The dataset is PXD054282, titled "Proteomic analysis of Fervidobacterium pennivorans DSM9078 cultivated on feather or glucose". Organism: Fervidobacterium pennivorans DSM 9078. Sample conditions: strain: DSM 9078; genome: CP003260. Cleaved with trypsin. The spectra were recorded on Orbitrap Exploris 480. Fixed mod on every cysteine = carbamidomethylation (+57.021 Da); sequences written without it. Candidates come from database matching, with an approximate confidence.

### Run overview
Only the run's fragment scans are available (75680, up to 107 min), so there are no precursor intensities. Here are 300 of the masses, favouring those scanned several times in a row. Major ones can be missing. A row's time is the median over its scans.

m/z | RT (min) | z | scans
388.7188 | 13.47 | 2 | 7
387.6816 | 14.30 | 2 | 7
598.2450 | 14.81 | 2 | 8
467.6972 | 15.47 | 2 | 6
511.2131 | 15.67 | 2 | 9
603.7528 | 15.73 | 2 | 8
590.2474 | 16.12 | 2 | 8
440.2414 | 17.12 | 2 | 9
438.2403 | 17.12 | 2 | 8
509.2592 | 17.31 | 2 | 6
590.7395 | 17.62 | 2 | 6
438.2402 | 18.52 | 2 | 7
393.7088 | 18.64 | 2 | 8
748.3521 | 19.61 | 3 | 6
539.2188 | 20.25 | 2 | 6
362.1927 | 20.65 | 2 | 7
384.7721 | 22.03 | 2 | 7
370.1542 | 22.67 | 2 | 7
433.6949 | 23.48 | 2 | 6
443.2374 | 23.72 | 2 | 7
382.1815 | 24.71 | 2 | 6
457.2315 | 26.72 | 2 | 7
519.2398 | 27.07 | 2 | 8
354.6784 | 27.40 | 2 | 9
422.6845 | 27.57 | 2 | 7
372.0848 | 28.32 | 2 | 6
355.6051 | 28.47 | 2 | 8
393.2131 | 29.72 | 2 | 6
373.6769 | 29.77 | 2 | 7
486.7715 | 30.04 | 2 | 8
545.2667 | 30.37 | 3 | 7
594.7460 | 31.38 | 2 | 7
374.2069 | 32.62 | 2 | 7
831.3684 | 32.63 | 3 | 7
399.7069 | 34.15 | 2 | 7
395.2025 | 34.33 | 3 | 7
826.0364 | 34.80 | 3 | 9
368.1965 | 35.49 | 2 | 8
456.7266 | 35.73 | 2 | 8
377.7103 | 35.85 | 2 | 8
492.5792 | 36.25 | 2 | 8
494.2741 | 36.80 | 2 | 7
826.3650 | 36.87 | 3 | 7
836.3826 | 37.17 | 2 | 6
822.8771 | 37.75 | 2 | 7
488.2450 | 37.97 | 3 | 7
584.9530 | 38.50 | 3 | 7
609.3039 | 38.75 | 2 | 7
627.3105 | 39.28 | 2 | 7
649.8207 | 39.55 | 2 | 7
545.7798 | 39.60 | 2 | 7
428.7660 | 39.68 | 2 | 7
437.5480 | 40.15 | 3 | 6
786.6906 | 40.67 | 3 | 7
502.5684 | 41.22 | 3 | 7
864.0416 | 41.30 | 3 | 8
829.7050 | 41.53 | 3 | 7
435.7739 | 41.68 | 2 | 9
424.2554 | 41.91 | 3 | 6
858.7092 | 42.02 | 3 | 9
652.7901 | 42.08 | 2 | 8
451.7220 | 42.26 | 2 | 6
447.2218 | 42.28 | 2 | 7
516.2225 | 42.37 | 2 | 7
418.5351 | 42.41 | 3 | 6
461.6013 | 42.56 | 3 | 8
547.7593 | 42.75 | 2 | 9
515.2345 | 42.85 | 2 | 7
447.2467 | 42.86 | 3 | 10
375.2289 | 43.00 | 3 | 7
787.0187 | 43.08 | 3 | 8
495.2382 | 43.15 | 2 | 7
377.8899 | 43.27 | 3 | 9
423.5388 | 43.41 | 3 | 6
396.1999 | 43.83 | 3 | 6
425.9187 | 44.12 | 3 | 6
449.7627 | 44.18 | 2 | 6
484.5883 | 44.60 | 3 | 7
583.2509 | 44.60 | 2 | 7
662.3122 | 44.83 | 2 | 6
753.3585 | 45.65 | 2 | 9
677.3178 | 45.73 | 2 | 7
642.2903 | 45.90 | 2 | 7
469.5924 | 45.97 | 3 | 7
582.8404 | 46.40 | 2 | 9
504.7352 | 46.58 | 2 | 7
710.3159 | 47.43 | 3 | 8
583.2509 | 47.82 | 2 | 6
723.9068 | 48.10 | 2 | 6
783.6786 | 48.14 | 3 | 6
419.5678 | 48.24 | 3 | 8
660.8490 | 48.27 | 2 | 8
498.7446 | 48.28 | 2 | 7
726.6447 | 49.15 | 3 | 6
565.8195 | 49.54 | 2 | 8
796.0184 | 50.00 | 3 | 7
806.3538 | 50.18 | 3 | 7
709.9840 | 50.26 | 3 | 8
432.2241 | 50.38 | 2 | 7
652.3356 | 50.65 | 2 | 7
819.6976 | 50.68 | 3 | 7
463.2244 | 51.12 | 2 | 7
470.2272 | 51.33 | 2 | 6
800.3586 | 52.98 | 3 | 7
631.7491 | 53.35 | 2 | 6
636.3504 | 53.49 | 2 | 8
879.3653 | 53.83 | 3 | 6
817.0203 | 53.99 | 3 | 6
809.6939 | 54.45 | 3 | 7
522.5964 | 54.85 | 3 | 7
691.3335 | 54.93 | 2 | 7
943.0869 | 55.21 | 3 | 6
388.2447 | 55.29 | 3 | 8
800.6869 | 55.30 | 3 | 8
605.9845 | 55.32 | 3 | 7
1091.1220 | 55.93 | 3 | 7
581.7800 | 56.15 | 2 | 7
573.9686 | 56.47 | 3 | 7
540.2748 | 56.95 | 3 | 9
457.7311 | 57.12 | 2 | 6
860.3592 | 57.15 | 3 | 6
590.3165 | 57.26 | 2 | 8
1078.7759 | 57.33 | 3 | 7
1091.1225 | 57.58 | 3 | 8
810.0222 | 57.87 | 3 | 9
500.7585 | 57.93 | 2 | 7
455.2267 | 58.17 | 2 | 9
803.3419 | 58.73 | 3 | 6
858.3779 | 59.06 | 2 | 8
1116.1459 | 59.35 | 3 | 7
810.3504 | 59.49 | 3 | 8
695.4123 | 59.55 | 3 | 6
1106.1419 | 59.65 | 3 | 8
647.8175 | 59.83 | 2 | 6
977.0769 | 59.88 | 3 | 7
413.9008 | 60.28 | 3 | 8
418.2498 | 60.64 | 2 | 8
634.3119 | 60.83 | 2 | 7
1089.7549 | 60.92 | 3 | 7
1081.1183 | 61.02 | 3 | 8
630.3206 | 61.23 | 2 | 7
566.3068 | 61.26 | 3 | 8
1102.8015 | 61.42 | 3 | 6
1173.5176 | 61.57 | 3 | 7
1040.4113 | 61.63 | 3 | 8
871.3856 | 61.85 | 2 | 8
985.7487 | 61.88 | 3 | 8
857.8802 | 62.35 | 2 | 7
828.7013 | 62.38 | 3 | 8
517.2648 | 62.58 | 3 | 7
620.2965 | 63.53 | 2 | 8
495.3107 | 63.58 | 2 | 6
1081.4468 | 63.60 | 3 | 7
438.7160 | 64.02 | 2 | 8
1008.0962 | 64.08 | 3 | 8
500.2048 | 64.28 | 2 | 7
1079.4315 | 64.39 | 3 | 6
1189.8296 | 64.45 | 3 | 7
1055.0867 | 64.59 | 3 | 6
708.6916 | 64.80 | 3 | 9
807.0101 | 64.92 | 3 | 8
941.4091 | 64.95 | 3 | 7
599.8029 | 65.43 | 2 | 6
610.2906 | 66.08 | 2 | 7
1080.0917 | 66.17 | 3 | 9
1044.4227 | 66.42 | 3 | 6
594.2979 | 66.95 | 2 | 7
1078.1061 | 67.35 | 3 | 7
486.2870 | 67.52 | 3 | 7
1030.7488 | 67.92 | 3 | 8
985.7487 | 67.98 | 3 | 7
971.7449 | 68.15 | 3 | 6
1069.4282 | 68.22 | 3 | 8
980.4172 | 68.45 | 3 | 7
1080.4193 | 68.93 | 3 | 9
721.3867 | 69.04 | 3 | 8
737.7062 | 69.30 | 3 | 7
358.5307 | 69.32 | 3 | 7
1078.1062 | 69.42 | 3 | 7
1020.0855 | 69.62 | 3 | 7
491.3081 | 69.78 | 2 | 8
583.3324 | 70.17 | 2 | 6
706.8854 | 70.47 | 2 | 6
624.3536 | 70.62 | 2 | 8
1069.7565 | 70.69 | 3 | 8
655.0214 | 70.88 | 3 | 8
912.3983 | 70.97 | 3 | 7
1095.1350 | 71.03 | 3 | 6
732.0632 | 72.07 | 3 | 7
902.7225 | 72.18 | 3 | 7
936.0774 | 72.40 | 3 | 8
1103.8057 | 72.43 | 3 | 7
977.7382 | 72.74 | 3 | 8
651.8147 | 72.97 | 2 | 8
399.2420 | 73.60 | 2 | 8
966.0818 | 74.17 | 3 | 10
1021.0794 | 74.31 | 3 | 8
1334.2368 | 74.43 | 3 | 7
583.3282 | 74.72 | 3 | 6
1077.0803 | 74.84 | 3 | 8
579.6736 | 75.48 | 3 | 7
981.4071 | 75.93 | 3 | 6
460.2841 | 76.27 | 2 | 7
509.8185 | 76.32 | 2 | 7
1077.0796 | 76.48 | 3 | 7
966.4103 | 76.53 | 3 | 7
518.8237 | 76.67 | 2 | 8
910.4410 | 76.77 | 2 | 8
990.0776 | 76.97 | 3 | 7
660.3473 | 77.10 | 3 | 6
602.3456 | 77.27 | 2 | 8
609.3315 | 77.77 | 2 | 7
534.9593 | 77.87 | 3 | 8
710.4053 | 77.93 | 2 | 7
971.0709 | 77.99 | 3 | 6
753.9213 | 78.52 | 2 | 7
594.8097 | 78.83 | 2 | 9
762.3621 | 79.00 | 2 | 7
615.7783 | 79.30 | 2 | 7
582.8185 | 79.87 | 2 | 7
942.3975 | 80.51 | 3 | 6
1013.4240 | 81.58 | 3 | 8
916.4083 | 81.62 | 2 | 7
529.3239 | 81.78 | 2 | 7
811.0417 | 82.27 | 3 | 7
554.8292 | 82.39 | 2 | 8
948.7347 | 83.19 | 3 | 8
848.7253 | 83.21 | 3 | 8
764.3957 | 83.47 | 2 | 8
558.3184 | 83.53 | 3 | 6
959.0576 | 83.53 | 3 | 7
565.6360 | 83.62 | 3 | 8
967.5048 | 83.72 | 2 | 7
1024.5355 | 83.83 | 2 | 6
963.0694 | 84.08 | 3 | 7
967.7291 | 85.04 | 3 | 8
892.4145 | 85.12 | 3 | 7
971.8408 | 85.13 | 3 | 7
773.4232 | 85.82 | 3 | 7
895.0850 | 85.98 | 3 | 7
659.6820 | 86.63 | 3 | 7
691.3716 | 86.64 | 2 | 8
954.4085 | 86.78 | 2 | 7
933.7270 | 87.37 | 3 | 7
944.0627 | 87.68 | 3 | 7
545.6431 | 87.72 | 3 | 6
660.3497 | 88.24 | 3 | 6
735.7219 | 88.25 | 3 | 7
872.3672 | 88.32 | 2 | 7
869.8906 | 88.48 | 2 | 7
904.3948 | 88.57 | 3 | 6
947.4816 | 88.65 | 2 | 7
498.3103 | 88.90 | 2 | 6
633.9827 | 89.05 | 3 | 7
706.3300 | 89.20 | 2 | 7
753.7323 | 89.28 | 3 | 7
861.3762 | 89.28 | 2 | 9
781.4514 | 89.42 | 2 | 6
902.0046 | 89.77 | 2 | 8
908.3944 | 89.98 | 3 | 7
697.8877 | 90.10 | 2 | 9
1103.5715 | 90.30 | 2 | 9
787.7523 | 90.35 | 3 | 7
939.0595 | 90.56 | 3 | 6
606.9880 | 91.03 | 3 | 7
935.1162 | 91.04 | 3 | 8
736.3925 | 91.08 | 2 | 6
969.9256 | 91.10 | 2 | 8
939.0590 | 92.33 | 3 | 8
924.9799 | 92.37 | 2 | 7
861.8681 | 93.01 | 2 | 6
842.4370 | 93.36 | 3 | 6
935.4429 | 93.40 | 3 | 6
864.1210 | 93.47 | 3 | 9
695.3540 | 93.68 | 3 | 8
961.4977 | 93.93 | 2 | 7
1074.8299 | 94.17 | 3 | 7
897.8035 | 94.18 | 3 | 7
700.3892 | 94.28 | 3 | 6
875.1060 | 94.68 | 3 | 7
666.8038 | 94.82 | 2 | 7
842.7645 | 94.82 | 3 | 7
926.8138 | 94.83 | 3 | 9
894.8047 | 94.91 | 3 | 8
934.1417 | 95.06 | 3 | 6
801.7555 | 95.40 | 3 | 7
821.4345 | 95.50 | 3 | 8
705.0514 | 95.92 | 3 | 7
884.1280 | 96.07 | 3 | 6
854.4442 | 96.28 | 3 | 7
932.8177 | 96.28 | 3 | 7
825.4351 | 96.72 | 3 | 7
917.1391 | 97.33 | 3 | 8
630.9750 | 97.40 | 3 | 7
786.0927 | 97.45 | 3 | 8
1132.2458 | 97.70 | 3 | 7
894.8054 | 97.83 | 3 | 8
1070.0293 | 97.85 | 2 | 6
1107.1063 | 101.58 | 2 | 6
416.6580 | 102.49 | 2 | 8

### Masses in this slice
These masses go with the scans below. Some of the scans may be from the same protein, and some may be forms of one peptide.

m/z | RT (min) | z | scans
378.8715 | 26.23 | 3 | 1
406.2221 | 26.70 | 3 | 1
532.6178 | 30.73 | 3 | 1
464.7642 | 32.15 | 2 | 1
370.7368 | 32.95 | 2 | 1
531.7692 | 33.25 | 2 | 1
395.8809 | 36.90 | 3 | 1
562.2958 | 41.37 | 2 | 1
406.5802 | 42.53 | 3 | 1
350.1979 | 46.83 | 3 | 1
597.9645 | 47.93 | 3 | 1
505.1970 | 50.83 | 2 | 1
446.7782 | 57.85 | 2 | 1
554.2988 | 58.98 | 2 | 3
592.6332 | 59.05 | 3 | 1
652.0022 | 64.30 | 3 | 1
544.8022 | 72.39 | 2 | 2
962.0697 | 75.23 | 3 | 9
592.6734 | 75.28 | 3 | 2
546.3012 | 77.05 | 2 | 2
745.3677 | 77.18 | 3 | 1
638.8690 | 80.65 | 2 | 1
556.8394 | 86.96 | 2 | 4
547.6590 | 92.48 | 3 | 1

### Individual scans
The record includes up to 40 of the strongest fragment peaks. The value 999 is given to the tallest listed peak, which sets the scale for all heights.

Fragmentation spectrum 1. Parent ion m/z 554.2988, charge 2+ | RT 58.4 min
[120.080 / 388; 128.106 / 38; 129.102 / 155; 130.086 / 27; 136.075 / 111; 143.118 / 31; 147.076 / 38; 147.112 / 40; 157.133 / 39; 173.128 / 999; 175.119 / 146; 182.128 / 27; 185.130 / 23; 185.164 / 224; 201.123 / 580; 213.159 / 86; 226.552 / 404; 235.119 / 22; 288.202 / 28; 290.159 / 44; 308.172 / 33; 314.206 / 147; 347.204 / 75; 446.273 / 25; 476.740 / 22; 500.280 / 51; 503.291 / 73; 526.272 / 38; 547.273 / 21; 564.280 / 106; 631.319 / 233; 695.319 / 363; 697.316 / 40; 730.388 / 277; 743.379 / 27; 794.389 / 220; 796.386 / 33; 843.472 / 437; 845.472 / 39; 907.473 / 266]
Suggested sequence: TVLVMEM[+15.9949]IR
ID confidence: secure
Protein: ATP synthase subunit beta (atpD, H9UB85)
Marked peaks:
ion	m/z
a2+	173.128
y1+	175.119
int VL-CO	185.164
b2+	201.123
int VL	213.159
y2+	288.202
b3+	314.206
y4-CH4SO+	500.280
y4+	564.280
y5-CH4SO+	631.319
y5+	695.319
y6-CH4SO+	730.388
y6+	794.389
y7-CH4SO+	843.472
y7+	907.473

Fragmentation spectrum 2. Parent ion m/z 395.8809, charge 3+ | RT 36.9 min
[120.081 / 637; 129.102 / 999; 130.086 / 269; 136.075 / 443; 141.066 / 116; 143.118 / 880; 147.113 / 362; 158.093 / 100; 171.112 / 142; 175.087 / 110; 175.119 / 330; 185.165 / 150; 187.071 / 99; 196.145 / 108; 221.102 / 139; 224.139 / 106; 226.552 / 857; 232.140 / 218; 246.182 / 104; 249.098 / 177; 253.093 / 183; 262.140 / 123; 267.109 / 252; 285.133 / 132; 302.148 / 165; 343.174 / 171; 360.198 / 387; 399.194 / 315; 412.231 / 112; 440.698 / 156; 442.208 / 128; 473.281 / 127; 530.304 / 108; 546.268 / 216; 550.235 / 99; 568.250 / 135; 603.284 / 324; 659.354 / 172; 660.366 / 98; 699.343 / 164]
Suggested sequence: VQGEILFHDK
ID confidence: secure
Protein: Phosphate ABC transporter ATP-binding protein, PhoT family (Ferpe_1797, H9UEA7)
Marked peaks:
ion	m/z
immonium F	120.081
y1-H2O+	129.102
y1-NH3+	130.086
y1+	147.113
y2+	262.140
y3+	399.194
y4+	546.268
y5+	659.354

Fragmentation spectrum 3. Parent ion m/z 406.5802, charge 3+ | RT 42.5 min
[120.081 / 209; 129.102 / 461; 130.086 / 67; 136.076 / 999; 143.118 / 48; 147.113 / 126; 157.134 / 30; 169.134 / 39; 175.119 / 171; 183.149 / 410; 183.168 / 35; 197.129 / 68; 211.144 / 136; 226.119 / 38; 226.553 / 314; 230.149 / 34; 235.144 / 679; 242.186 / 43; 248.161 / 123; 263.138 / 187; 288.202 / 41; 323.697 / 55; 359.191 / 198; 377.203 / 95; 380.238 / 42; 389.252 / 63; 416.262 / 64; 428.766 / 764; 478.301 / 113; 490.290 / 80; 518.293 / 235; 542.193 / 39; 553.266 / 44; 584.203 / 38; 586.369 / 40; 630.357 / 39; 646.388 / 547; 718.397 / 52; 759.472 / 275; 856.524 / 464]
Suggested sequence: VYVPIKETIR
ID confidence: secure
Protein: ATP synthase subunit beta (atpD, H9UB85)
Marked peaks:
ion	m/z
immonium Y	136.076
int VP-CO	169.134
y1+	175.119
int PI-CO	183.149
int VP	197.129
int PI	211.144
a2+	235.144
int IK	242.186
b2+	263.138
y2+	288.202
y5++	323.697
int KET	359.191
y6++	380.238
y3+	389.252
y7++	428.766
y8++	478.301
y4+	518.293
y5+	646.388
y6+	759.472
y7+	856.524

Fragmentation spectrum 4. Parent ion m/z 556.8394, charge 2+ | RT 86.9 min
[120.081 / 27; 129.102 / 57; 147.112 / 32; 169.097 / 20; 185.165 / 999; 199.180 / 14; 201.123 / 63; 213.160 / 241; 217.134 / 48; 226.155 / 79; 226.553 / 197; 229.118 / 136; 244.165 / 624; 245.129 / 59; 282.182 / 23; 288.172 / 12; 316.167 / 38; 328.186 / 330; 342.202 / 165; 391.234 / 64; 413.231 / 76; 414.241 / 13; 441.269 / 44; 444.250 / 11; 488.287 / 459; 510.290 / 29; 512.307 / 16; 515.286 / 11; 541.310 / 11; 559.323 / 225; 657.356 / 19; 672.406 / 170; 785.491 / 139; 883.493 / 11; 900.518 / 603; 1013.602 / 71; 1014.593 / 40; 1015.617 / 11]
Suggested sequence: VIDLLAPFPK
ID confidence: secure
Protein: ATP synthase subunit beta (atpD, H9UB85)
Marked peaks:
ion	m/z
immonium F	120.081
y1-H2O+	129.102
y1+	147.112
int AP	169.097
a2+	185.165
int ID-CO	201.123
b2+	213.160
int PF-CO	217.134
y2-H2O+	226.155
int ID	229.118
y2+	244.165
int PF	245.129
int LAP	282.182
int APF	316.167
b3+	328.186
int IDL	342.202
y3+	391.234
b4+	441.269
y4+	488.287
y5+	559.323
y6+	672.406
y7+	785.491
y8-NH3+	883.493
y8+	900.518
y9+	1013.602

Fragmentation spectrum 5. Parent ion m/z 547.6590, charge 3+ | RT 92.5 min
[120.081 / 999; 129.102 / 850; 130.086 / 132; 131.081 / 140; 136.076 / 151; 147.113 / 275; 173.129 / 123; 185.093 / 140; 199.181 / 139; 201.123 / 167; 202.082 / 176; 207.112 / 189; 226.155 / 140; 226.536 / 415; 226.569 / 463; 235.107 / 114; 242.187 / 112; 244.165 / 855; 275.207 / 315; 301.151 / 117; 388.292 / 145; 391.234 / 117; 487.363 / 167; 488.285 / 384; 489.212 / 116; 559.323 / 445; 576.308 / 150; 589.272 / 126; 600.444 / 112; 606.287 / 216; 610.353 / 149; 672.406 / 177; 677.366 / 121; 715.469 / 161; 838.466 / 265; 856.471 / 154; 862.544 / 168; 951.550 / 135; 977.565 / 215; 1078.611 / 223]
Against scan 4, this peptide measures about 528.29 Da heavier. Shared peaks include that scan's y1+, y2+, y3+, y4+, y5+ and y6+. Moved by the same mass: scan 4's b3+ to 856.471 (b8+ here).
Suggested sequence: ETGLKVIDLLAPFPK
ID confidence: secure
Protein: ATP synthase subunit beta (atpD, H9UB85)
Marked peaks:
ion	m/z
immonium F	120.081
y1-H2O+	129.102
y1-NH3+	130.086
y1+	147.113
y2-H2O+	226.155
int LK	242.187
y2+	244.165
y3+	391.234
y4+	488.285
y5+	559.323
b6-H2O+	610.353
y6+	672.406
b8-H2O+	838.466
b8+	856.471
b9-H2O+	951.550

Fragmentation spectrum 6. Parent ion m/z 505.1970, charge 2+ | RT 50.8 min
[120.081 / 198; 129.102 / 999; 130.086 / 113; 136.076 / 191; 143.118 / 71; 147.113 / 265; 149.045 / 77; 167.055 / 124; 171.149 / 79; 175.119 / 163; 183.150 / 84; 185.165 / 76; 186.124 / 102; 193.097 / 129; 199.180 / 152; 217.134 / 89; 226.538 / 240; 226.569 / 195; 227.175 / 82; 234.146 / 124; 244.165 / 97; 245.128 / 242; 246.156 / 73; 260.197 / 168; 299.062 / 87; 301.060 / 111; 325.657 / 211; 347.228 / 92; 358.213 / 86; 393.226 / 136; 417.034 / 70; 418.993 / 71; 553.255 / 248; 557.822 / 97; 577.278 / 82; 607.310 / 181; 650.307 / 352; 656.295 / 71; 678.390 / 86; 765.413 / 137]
Suggested sequence: no confident match

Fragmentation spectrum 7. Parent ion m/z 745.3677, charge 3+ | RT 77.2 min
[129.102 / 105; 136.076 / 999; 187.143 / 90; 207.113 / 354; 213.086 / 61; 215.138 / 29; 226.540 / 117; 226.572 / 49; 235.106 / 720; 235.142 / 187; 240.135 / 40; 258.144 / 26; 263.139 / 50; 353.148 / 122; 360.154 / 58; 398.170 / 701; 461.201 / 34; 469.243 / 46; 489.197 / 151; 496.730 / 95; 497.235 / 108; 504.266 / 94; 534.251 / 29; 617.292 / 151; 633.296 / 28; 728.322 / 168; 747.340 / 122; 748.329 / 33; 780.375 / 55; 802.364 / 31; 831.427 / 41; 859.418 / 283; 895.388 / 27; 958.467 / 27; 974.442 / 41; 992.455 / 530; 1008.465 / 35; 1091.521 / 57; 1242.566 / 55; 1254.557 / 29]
Suggested sequence: TLEDVKQNYELVYEFSEK
ID confidence: uncertain
Protein: Bifunctional NAD(P)H-hydrate repair enzyme (nnrE, H9UCX2), if the peptide is right
Marked peaks:
ion	m/z
y1-H2O+	129.102
immonium Y	136.076
a2+	187.143
b2+	215.138
y2-H2O+	258.144
y6+	802.364
b9+	1091.521

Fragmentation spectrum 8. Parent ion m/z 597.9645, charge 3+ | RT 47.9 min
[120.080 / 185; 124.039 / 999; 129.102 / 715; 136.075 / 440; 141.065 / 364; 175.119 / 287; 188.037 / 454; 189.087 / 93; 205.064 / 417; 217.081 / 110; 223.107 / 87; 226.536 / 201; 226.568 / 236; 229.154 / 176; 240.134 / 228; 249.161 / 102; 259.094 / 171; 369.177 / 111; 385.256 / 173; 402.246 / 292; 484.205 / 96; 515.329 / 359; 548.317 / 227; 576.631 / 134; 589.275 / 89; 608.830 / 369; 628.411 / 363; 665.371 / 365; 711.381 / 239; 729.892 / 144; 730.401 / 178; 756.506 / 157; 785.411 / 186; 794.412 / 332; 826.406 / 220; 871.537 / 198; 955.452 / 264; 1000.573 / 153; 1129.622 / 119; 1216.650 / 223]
Suggested sequence: GM[+15.9949]EELSEEDKLIVQR
ID confidence: secure
Protein: ATP synthase subunit beta (atpD, H9UB85)
Marked peaks:
ion	m/z
b2-CH4SO+	141.065
y1+	175.119
b2+	205.064
y3+	402.246
y4+	515.329
p-CH4SO+++	576.631
y10++	608.830
y5+	628.411
y11++	665.371
y12++	729.892
y6+	756.506
y13-H2O++	785.411
y13++	794.412
y7+	871.537
y8+	1000.573
y9+	1129.622
y10+	1216.650

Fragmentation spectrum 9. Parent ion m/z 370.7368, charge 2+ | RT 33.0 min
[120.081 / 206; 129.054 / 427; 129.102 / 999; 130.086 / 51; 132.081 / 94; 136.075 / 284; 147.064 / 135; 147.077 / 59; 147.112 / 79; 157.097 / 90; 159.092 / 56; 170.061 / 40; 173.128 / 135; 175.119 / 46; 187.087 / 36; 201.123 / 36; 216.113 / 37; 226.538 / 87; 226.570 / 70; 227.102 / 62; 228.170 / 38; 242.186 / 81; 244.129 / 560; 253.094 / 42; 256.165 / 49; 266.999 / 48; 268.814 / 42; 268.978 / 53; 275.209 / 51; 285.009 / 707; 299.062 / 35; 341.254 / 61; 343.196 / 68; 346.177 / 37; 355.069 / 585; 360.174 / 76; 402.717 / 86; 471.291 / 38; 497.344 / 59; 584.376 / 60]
Suggested sequence: no reliable match

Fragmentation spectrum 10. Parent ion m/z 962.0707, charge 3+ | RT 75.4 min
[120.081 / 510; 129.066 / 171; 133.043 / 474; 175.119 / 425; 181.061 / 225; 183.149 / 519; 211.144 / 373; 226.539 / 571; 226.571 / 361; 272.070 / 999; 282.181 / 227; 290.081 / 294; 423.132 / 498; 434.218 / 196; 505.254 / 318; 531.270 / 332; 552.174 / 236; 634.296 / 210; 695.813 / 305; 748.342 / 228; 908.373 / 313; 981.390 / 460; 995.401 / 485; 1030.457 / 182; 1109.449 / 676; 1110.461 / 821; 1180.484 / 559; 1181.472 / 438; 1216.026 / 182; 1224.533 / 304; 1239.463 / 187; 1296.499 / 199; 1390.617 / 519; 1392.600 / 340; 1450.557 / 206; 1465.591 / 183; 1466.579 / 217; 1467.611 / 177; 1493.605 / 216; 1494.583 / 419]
Suggested sequence: not identified

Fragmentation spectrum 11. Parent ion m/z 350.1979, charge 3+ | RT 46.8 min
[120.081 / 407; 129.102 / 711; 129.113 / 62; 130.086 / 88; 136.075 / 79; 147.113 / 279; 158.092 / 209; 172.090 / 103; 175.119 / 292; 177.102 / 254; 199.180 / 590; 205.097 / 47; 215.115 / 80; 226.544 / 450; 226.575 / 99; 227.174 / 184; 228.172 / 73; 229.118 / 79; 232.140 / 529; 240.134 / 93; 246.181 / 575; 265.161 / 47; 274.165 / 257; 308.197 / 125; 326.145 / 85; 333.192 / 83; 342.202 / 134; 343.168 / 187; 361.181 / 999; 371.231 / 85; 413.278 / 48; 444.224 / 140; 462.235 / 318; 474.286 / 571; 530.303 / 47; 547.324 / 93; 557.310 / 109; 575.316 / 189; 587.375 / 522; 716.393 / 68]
Suggested sequence: GFKEILEGR
ID confidence: secure
Protein: ATP synthase subunit beta (atpD, H9UB85)
Marked peaks:
ion	m/z
immonium F	120.081
immonium R	129.113
y1-NH3+	158.092
y3-H2O++	172.090
y1+	175.119
a2+	177.102
int IL-CO	199.180
b2+	205.097
y2-NH3+	215.115
int IL	227.174
y2+	232.140
b3+	333.192
y3-H2O+	343.168
y3+	361.181
int KEI	371.231
b4-H2O+	444.224
b4+	462.235
a5+	547.324
b5-H2O+	557.310
b5+	575.316
y6+	716.393

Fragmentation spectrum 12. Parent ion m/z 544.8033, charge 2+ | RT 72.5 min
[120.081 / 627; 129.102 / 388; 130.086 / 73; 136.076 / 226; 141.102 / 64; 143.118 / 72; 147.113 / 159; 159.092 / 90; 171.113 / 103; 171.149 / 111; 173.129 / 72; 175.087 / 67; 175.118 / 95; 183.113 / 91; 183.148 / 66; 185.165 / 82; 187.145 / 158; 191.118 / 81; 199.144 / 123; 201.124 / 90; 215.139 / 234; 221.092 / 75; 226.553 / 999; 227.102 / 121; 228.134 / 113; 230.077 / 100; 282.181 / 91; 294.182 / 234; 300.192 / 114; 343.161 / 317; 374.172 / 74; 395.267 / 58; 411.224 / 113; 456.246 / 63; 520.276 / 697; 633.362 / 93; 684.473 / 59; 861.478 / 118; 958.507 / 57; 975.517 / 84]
Suggested sequence: INDLIPEFK
ID confidence: secure
Protein: Phosphate ABC transporter ATP-binding protein, PhoT family (Ferpe_1797, H9UEA7)
Marked peaks:
ion	m/z
immonium F	120.081
y1-H2O+	129.102
y1-NH3+	130.086
y1+	147.113
b2+	228.134
y2+	294.182
b3+	343.161
int PEF	374.172
b4+	456.246
y4+	520.276
y5+	633.362
y7+	861.478
y8+	975.517

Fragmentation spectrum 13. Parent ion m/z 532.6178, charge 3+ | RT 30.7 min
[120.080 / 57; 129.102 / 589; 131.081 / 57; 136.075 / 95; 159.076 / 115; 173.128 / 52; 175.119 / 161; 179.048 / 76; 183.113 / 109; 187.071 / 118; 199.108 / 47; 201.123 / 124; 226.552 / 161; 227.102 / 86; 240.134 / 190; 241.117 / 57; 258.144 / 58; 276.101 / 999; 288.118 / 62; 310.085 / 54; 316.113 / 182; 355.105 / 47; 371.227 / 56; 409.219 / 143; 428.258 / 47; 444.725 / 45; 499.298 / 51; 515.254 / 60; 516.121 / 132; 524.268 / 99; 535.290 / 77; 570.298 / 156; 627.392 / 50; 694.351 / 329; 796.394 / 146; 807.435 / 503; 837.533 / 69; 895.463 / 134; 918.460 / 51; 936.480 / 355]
Suggested sequence: EVENTGEPIKAPVGR
ID confidence: probable
Protein: ATP synthase subunit beta (atpD, H9UB85)
Marked peaks:
ion	m/z
y1+	175.119
a2+	201.123
y4+	428.258
y5+	499.298
y6+	627.392
y8+	837.533

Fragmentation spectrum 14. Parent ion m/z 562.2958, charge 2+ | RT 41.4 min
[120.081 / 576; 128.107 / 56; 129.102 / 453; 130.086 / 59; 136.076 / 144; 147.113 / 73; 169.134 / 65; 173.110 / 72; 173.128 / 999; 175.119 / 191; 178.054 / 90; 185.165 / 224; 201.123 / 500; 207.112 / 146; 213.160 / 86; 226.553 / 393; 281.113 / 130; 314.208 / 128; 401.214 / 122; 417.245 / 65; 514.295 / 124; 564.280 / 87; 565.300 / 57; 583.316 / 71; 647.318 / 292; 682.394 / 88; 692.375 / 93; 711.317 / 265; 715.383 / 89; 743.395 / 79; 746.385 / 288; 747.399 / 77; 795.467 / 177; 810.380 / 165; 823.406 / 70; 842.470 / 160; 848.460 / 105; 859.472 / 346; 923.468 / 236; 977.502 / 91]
Compared with scan 1, this peptide measures about 15.99 Da heavier. Recurring here: scan 1's b2+, b3+, y1+ and y4+. Moved by the same mass: scan 1's y5+ to 711.317, y6+ to 810.380, y7+ to 923.468.
Suggested sequence: TVLVM[+15.9949]EM[+15.9949]IR
ID confidence: secure
Protein: ATP synthase subunit beta (atpD, H9UB85)
Marked peaks:
ion	m/z
a2+	173.128
y1+	175.119
b2+	201.123
b3+	314.208
y4+	564.280
y5-CH4SO+	647.318
y5+	711.317
y6-CH4SO+	746.385
y6+	810.380
y7-CH4SO+	859.472
y7+	923.468

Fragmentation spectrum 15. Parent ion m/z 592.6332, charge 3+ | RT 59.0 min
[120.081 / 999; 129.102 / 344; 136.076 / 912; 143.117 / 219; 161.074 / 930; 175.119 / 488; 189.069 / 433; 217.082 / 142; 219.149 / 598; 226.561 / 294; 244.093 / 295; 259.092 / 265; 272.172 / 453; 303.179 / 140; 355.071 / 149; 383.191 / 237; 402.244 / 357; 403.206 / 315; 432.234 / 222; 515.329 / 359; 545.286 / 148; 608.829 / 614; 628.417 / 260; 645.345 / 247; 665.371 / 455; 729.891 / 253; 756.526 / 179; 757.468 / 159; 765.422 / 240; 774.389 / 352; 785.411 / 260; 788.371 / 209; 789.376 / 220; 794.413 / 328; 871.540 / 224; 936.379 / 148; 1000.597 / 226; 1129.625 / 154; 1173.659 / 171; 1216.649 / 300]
Compared with scan 8, this peptide measures about 15.99 Da lighter. Shared peaks include that scan's y5+, y7+, y9+, y10+, y10++, y11++, y12++ and y13++. Shifted by that mass: that scan's b2+ to 189.069.
Suggested sequence: GMEELSEEDKLIVQR
ID confidence: secure
Protein: ATP synthase subunit beta (atpD, H9UB85)
Marked peaks:
ion	m/z
a2+	161.074
y1+	175.119
b2+	189.069
int SE	217.082
int EE	259.092
y2+	303.179
y3+	402.244
y4+	515.329
y10++	608.829
y5+	628.417
y11++	665.371
y12++	729.891
y13-H2O++	785.411
y13++	794.413
y7+	871.540
y9+	1129.625
y10+	1216.649

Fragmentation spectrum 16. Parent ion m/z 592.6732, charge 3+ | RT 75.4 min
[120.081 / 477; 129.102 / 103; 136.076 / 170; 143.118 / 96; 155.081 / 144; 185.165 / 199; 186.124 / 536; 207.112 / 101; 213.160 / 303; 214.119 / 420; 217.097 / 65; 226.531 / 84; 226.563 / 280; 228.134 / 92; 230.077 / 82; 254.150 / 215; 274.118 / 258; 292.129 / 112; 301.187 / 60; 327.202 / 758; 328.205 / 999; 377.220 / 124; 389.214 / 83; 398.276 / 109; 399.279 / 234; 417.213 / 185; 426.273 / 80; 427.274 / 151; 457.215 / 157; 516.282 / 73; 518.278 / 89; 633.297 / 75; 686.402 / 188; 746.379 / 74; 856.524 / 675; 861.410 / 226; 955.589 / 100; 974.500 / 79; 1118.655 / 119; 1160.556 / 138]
Suggested sequence: FSGIPGVYVPIKETIR
ID confidence: probable
Protein: ATP synthase subunit beta (atpD, H9UB85)
Marked peaks:
ion	m/z
immonium F	120.081
immonium Y	136.076
y3-H2O++	186.124
a2+	207.112
b2-H2O+	217.097
int PGV	254.150
b3-H2O+	274.118
b3+	292.129
int PGVY	417.213
int PGVYV	516.282
y12++	686.402
y7+	856.524
y8+	955.589
y9+	1118.655

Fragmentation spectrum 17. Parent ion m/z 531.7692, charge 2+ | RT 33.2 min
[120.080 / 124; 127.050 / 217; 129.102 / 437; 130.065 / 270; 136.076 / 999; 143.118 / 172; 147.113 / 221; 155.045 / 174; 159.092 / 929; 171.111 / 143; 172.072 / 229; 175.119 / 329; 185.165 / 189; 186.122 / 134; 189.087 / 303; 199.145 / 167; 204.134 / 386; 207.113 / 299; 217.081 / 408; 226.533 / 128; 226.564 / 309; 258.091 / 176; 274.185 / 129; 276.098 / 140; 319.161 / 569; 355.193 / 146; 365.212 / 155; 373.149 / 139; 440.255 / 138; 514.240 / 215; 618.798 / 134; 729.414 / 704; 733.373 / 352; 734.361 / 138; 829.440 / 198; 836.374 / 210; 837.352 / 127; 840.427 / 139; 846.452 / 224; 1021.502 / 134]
Suggested sequence: SELGLEEASK
ID confidence: favoured
Protein: Bifunctional NAD(P)H-hydrate repair enzyme (nnrE, H9UCX2), if the peptide is right
Marked peaks:
ion	m/z
y1-H2O+	129.102
y1+	147.113
a2+	189.087
b2+	217.081
y7+	733.373
y8-NH3+	829.440
y8+	846.452

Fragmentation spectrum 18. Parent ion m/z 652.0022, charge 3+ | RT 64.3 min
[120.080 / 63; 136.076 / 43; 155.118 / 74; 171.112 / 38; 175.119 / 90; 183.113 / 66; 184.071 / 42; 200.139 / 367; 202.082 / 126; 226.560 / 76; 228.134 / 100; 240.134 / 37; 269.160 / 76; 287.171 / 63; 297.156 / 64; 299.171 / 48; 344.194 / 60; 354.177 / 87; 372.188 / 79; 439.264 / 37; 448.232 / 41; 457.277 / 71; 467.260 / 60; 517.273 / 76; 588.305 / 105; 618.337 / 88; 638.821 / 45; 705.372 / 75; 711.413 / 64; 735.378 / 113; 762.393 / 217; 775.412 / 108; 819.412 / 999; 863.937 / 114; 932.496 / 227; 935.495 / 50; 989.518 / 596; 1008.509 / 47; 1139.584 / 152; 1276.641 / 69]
Suggested sequence: NIAIEHHGFSIFAGVGER
ID confidence: secure
Protein: ATP synthase subunit beta (atpD, H9UB85)
Marked peaks:
ion	m/z
immonium F	120.080
y1+	175.119
a2+	200.139
b2+	228.134
b3+	299.171
y5+	517.273
y6+	588.305
y12++	638.821
y7+	735.378
y15-H2O++	819.412
y16++	863.937
y9+	935.495
y11+	1139.584
y12+	1276.641

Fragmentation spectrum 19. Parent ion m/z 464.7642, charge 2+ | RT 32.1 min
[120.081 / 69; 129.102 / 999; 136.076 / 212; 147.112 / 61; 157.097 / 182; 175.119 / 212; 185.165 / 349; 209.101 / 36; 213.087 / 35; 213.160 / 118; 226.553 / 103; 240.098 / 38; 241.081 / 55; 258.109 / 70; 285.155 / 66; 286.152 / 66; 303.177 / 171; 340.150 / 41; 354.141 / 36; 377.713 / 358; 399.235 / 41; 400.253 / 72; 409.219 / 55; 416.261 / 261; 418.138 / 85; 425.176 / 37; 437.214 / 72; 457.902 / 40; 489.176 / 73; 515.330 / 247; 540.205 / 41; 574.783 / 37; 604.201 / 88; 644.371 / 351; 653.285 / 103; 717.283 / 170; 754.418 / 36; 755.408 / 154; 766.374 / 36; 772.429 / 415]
Suggested sequence: GVQEVLQR
ID confidence: secure
Protein: ATP synthase subunit beta (atpD, H9UB85)
Marked peaks:
ion	m/z
a2+	129.102
b2+	157.097
y1+	175.119
int VL-CO	185.165
int VL	213.160
int QE-H2O	240.098
int QE	258.109
b3+	285.155
y2-NH3+	286.152
y2+	303.177
y6-H2O++	377.713
y3-NH3+	399.235
y3+	416.261
y4+	515.330
y5+	644.371
y6-NH3+	755.408
y6+	772.429

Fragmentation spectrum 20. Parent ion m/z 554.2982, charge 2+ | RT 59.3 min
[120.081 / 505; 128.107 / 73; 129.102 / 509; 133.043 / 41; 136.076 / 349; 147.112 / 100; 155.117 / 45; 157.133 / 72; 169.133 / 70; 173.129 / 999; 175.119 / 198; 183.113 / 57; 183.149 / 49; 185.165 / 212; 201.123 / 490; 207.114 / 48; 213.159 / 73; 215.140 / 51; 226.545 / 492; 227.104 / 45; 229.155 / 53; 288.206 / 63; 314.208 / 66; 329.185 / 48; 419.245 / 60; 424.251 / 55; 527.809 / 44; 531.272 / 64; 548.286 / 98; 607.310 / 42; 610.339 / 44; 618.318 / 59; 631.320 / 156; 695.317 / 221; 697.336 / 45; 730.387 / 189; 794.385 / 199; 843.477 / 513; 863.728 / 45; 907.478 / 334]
Same precursor as scan 1. A modification may sit on another residue here, which would move the fragments between the two sites. Shared peaks include that scan's b2+, b3+, y1+, y2+, y5+, y6+ and y7+.
Suggested sequence: TVLVM[+15.9949]EMIR
ID confidence: secure
Protein: ATP synthase subunit beta (atpD, H9UB85)
Marked peaks:
ion	m/z
a2+	173.129
y1+	175.119
b2-H2O+	183.113
int VL-CO	185.165
b2+	201.123
int VL	213.159
y2+	288.206
b3+	314.208
y3+	419.245
y4+	548.286
y5-CH4SO+	631.320
y5+	695.317
y6-CH4SO+	730.387
y6+	794.385
y7-CH4SO+	843.477
y7+	907.478

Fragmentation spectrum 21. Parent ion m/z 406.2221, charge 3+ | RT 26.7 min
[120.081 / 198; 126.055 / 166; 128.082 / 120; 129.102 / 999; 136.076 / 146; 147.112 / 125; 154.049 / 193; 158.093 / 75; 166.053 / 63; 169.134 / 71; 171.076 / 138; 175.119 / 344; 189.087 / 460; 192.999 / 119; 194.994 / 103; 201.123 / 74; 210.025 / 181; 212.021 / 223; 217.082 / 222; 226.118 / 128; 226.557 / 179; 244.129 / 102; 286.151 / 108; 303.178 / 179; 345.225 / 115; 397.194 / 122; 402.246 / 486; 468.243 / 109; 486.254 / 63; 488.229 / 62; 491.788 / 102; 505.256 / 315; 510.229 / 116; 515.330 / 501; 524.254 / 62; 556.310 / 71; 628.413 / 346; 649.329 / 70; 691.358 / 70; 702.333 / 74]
Compared with scan 15, this peptide measures about 559.23 Da lighter. The peaks in common include that scan's y1+, y2+, y3+, y4+ and y5+.
Suggested sequence: SEEDKLIVQR
ID confidence: secure
Protein: ATP synthase subunit beta (atpD, H9UB85)
Marked peaks:
ion	m/z
y1-NH3+	158.093
y1+	175.119
a2+	189.087
b2+	217.082
int DK	244.129
y2-NH3+	286.151
y2+	303.178
y3+	402.246
int EDKL	486.254
y8-H2O++	491.788
y4+	515.330
y9-H2O++	556.310
y5+	628.413
b6+	702.333

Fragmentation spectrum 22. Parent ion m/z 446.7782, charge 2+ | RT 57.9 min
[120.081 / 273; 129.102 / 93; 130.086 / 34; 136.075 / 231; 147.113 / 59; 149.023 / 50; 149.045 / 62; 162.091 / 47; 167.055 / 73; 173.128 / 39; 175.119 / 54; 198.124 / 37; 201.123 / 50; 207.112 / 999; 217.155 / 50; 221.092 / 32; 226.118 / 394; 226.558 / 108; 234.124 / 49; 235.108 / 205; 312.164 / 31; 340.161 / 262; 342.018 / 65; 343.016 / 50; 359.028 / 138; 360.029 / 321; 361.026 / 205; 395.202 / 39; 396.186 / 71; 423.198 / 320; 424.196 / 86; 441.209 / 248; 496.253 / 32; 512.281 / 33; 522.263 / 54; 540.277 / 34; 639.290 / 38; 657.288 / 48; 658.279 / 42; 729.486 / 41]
Suggested sequence: YGVITVLK
ID confidence: probable
Protein: Bifunctional NAD(P)H-hydrate repair enzyme (nnrE, H9UCX2)
Marked peaks:
ion	m/z
y1-H2O+	129.102
y1-NH3+	130.086
immonium Y	136.075
y1+	147.113
b2+	221.092
y7+	729.486

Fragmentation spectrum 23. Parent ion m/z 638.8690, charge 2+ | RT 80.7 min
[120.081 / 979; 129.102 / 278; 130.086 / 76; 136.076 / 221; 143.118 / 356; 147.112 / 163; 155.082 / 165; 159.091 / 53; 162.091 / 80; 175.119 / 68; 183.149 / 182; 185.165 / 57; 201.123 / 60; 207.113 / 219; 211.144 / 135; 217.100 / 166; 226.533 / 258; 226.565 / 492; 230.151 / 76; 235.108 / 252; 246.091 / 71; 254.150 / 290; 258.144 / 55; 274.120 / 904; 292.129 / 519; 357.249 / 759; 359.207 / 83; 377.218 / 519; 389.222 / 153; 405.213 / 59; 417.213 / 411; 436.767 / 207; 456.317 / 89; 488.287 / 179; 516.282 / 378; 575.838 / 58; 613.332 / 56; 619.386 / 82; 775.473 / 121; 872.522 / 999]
Relative to scan 16, the neutral mass is about 499.27 Da lighter. Shared peaks include that scan's b3+. Shifted by that mass, divided by the ion's charge: scan 16's y7+ to 357.249 (y3+ here), y8+ to 456.317 (y4+ here), y9+ to 619.386 (y5+ here), y12++ to 436.767 (y8++ here).
Suggested sequence: FSGIPGVYVPIK
ID confidence: secure
Protein: ATP synthase subunit beta (atpD, H9UB85)
Marked peaks:
ion	m/z
immonium F	120.081
y1-H2O+	129.102
y1-NH3+	130.086
immonium Y	136.076
y1+	147.112
int PG	155.082
int IP-CO	183.149
a2+	207.113
int IP	211.144
b2-H2O+	217.100
b2+	235.108
int PGV	254.150
int SGI	258.144
b3-H2O+	274.120
b3+	292.129
y3+	357.249
a4+	377.218
b4+	405.213
int PGVY	417.213
y8++	436.767
y4+	456.317
int PGVYV	516.282
int PGVYVP	613.332
y5+	619.386
y7+	775.473
y8+	872.522

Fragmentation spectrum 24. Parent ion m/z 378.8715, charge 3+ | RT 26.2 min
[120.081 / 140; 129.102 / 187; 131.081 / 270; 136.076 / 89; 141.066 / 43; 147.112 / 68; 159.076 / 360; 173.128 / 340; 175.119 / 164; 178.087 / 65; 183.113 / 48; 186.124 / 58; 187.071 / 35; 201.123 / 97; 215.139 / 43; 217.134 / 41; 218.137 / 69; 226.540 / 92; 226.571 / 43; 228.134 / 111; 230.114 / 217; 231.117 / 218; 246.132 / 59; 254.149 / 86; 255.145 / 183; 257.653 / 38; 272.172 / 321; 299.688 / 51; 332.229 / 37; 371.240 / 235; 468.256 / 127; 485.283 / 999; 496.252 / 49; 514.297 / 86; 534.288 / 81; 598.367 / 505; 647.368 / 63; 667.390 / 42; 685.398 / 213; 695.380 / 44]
Suggested sequence: DATSIISDGKK
ID confidence: probable
Protein: Bifunctional NAD(P)H-hydrate repair enzyme (nnrE, H9UCX2)
Marked peaks:
ion	m/z
y1-H2O+	129.102
y1+	147.112
a2+	159.076
b2+	187.071
y3+	332.229
y5+	534.288
y6+	647.368
Probably co-isolated: ASLNVPR (2+, m/z 378.72): y1+ 175.119, y2+ 272.172, y3+ 371.240, y4+ 485.283, y5+ 598.367, y6+ 685.398

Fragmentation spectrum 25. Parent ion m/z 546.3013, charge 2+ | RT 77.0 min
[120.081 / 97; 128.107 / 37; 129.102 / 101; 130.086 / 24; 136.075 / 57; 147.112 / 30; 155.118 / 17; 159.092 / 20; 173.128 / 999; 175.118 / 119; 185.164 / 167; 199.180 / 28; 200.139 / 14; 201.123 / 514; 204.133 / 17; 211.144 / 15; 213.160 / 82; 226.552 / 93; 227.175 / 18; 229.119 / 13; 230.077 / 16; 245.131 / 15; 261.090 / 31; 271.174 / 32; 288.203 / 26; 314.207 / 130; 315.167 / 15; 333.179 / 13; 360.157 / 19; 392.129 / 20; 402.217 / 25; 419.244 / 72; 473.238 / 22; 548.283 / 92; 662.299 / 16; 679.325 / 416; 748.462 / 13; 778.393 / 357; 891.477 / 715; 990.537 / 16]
Against scan 20, this peptide measures about 15.99 Da lighter. The peaks in common include scan 20's b2+, b3+, y1+, y2+, y3+ and y4+. Shifted by that mass: scan 20's y5+ to 679.325, y6+ to 778.393, y7+ to 891.477.
Suggested sequence: TVLVMEMIR
ID confidence: secure
Protein: ATP synthase subunit beta (atpD, H9UB85)
Marked peaks:
ion	m/z
a2+	173.128
y1+	175.118
int VL-CO	185.164
b2+	201.123
int VL	213.160
int MI	245.131
int ME	261.090
y2-NH3+	271.174
y2+	288.203
b3+	314.207
int VME	360.157
int MEM	392.129
y3-NH3+	402.217
y3+	419.244
int LVME	473.238
y4+	548.283
y5-NH3+	662.299
y5+	679.325
y6+	778.393
y7+	891.477
y8+	990.537

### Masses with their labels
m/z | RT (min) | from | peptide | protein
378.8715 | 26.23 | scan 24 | DATSIISDGKK | nnrE
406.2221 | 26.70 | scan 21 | SEEDKLIVQR | atpD
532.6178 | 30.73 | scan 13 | EVENTGEPIKAPVGR | atpD
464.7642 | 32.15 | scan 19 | GVQEVLQR | atpD
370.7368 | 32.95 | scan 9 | not assigned | -
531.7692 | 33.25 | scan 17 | SELGLEEASK (uncertain) | nnrE, if the peptide is right
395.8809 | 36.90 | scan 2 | VQGEILFHDK | Phosphate ABC transporter ATP-binding protein, PhoT family (H9UEA7)
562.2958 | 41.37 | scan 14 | TVLVM[+15.9949]EM[+15.9949]IR | atpD
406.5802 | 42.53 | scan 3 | VYVPIKETIR | atpD
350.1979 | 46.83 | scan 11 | GFKEILEGR | atpD
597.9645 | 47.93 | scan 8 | GM[+15.9949]EELSEEDKLIVQR | atpD
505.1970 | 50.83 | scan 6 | not assigned | -
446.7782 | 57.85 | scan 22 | YGVITVLK | nnrE
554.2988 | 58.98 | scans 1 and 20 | TVLVM[+15.9949]EMIR | atpD
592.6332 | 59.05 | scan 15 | GMEELSEEDKLIVQR | atpD
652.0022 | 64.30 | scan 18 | NIAIEHHGFSIFAGVGER | atpD
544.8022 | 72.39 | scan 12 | INDLIPEFK | Phosphate ABC transporter ATP-binding protein, PhoT family (H9UEA7)
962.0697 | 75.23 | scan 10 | not assigned | -
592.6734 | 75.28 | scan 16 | FSGIPGVYVPIKETIR | atpD
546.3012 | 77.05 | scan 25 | TVLVMEMIR | atpD
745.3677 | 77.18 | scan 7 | TLEDVKQNYELVYEFSEK (uncertain) | nnrE, if the peptide is right
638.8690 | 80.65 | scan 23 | FSGIPGVYVPIK | atpD
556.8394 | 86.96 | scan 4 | VIDLLAPFPK | atpD
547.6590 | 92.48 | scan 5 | ETGLKVIDLLAPFPK | atpD

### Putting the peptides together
- Scans 1, 3, 4, 5, 8, 11, 13, 14, 15, 16, 18, 19, 20, 21, 23 and 25: 12 peptides of ATP synthase subunit beta (atpD, H9UB85). These scans cover residues 73-87, 133-147, 162-188, 366-373, 385-399 and 417-441 of its 472 residues.
- Scans 2 and 12: 2 peptides of Phosphate ABC transporter ATP-binding protein, PhoT family (Ferpe_1797, H9UEA7). These scans cover residues 54-72 of its 252 residues.
- Scans 22 and 24: 2 peptides of Bifunctional NAD(P)H-hydrate repair enzyme (nnrE, H9UCX2). These scans cover residues 412-430 of its 508 residues. Scans 7 and 17 may belong here too.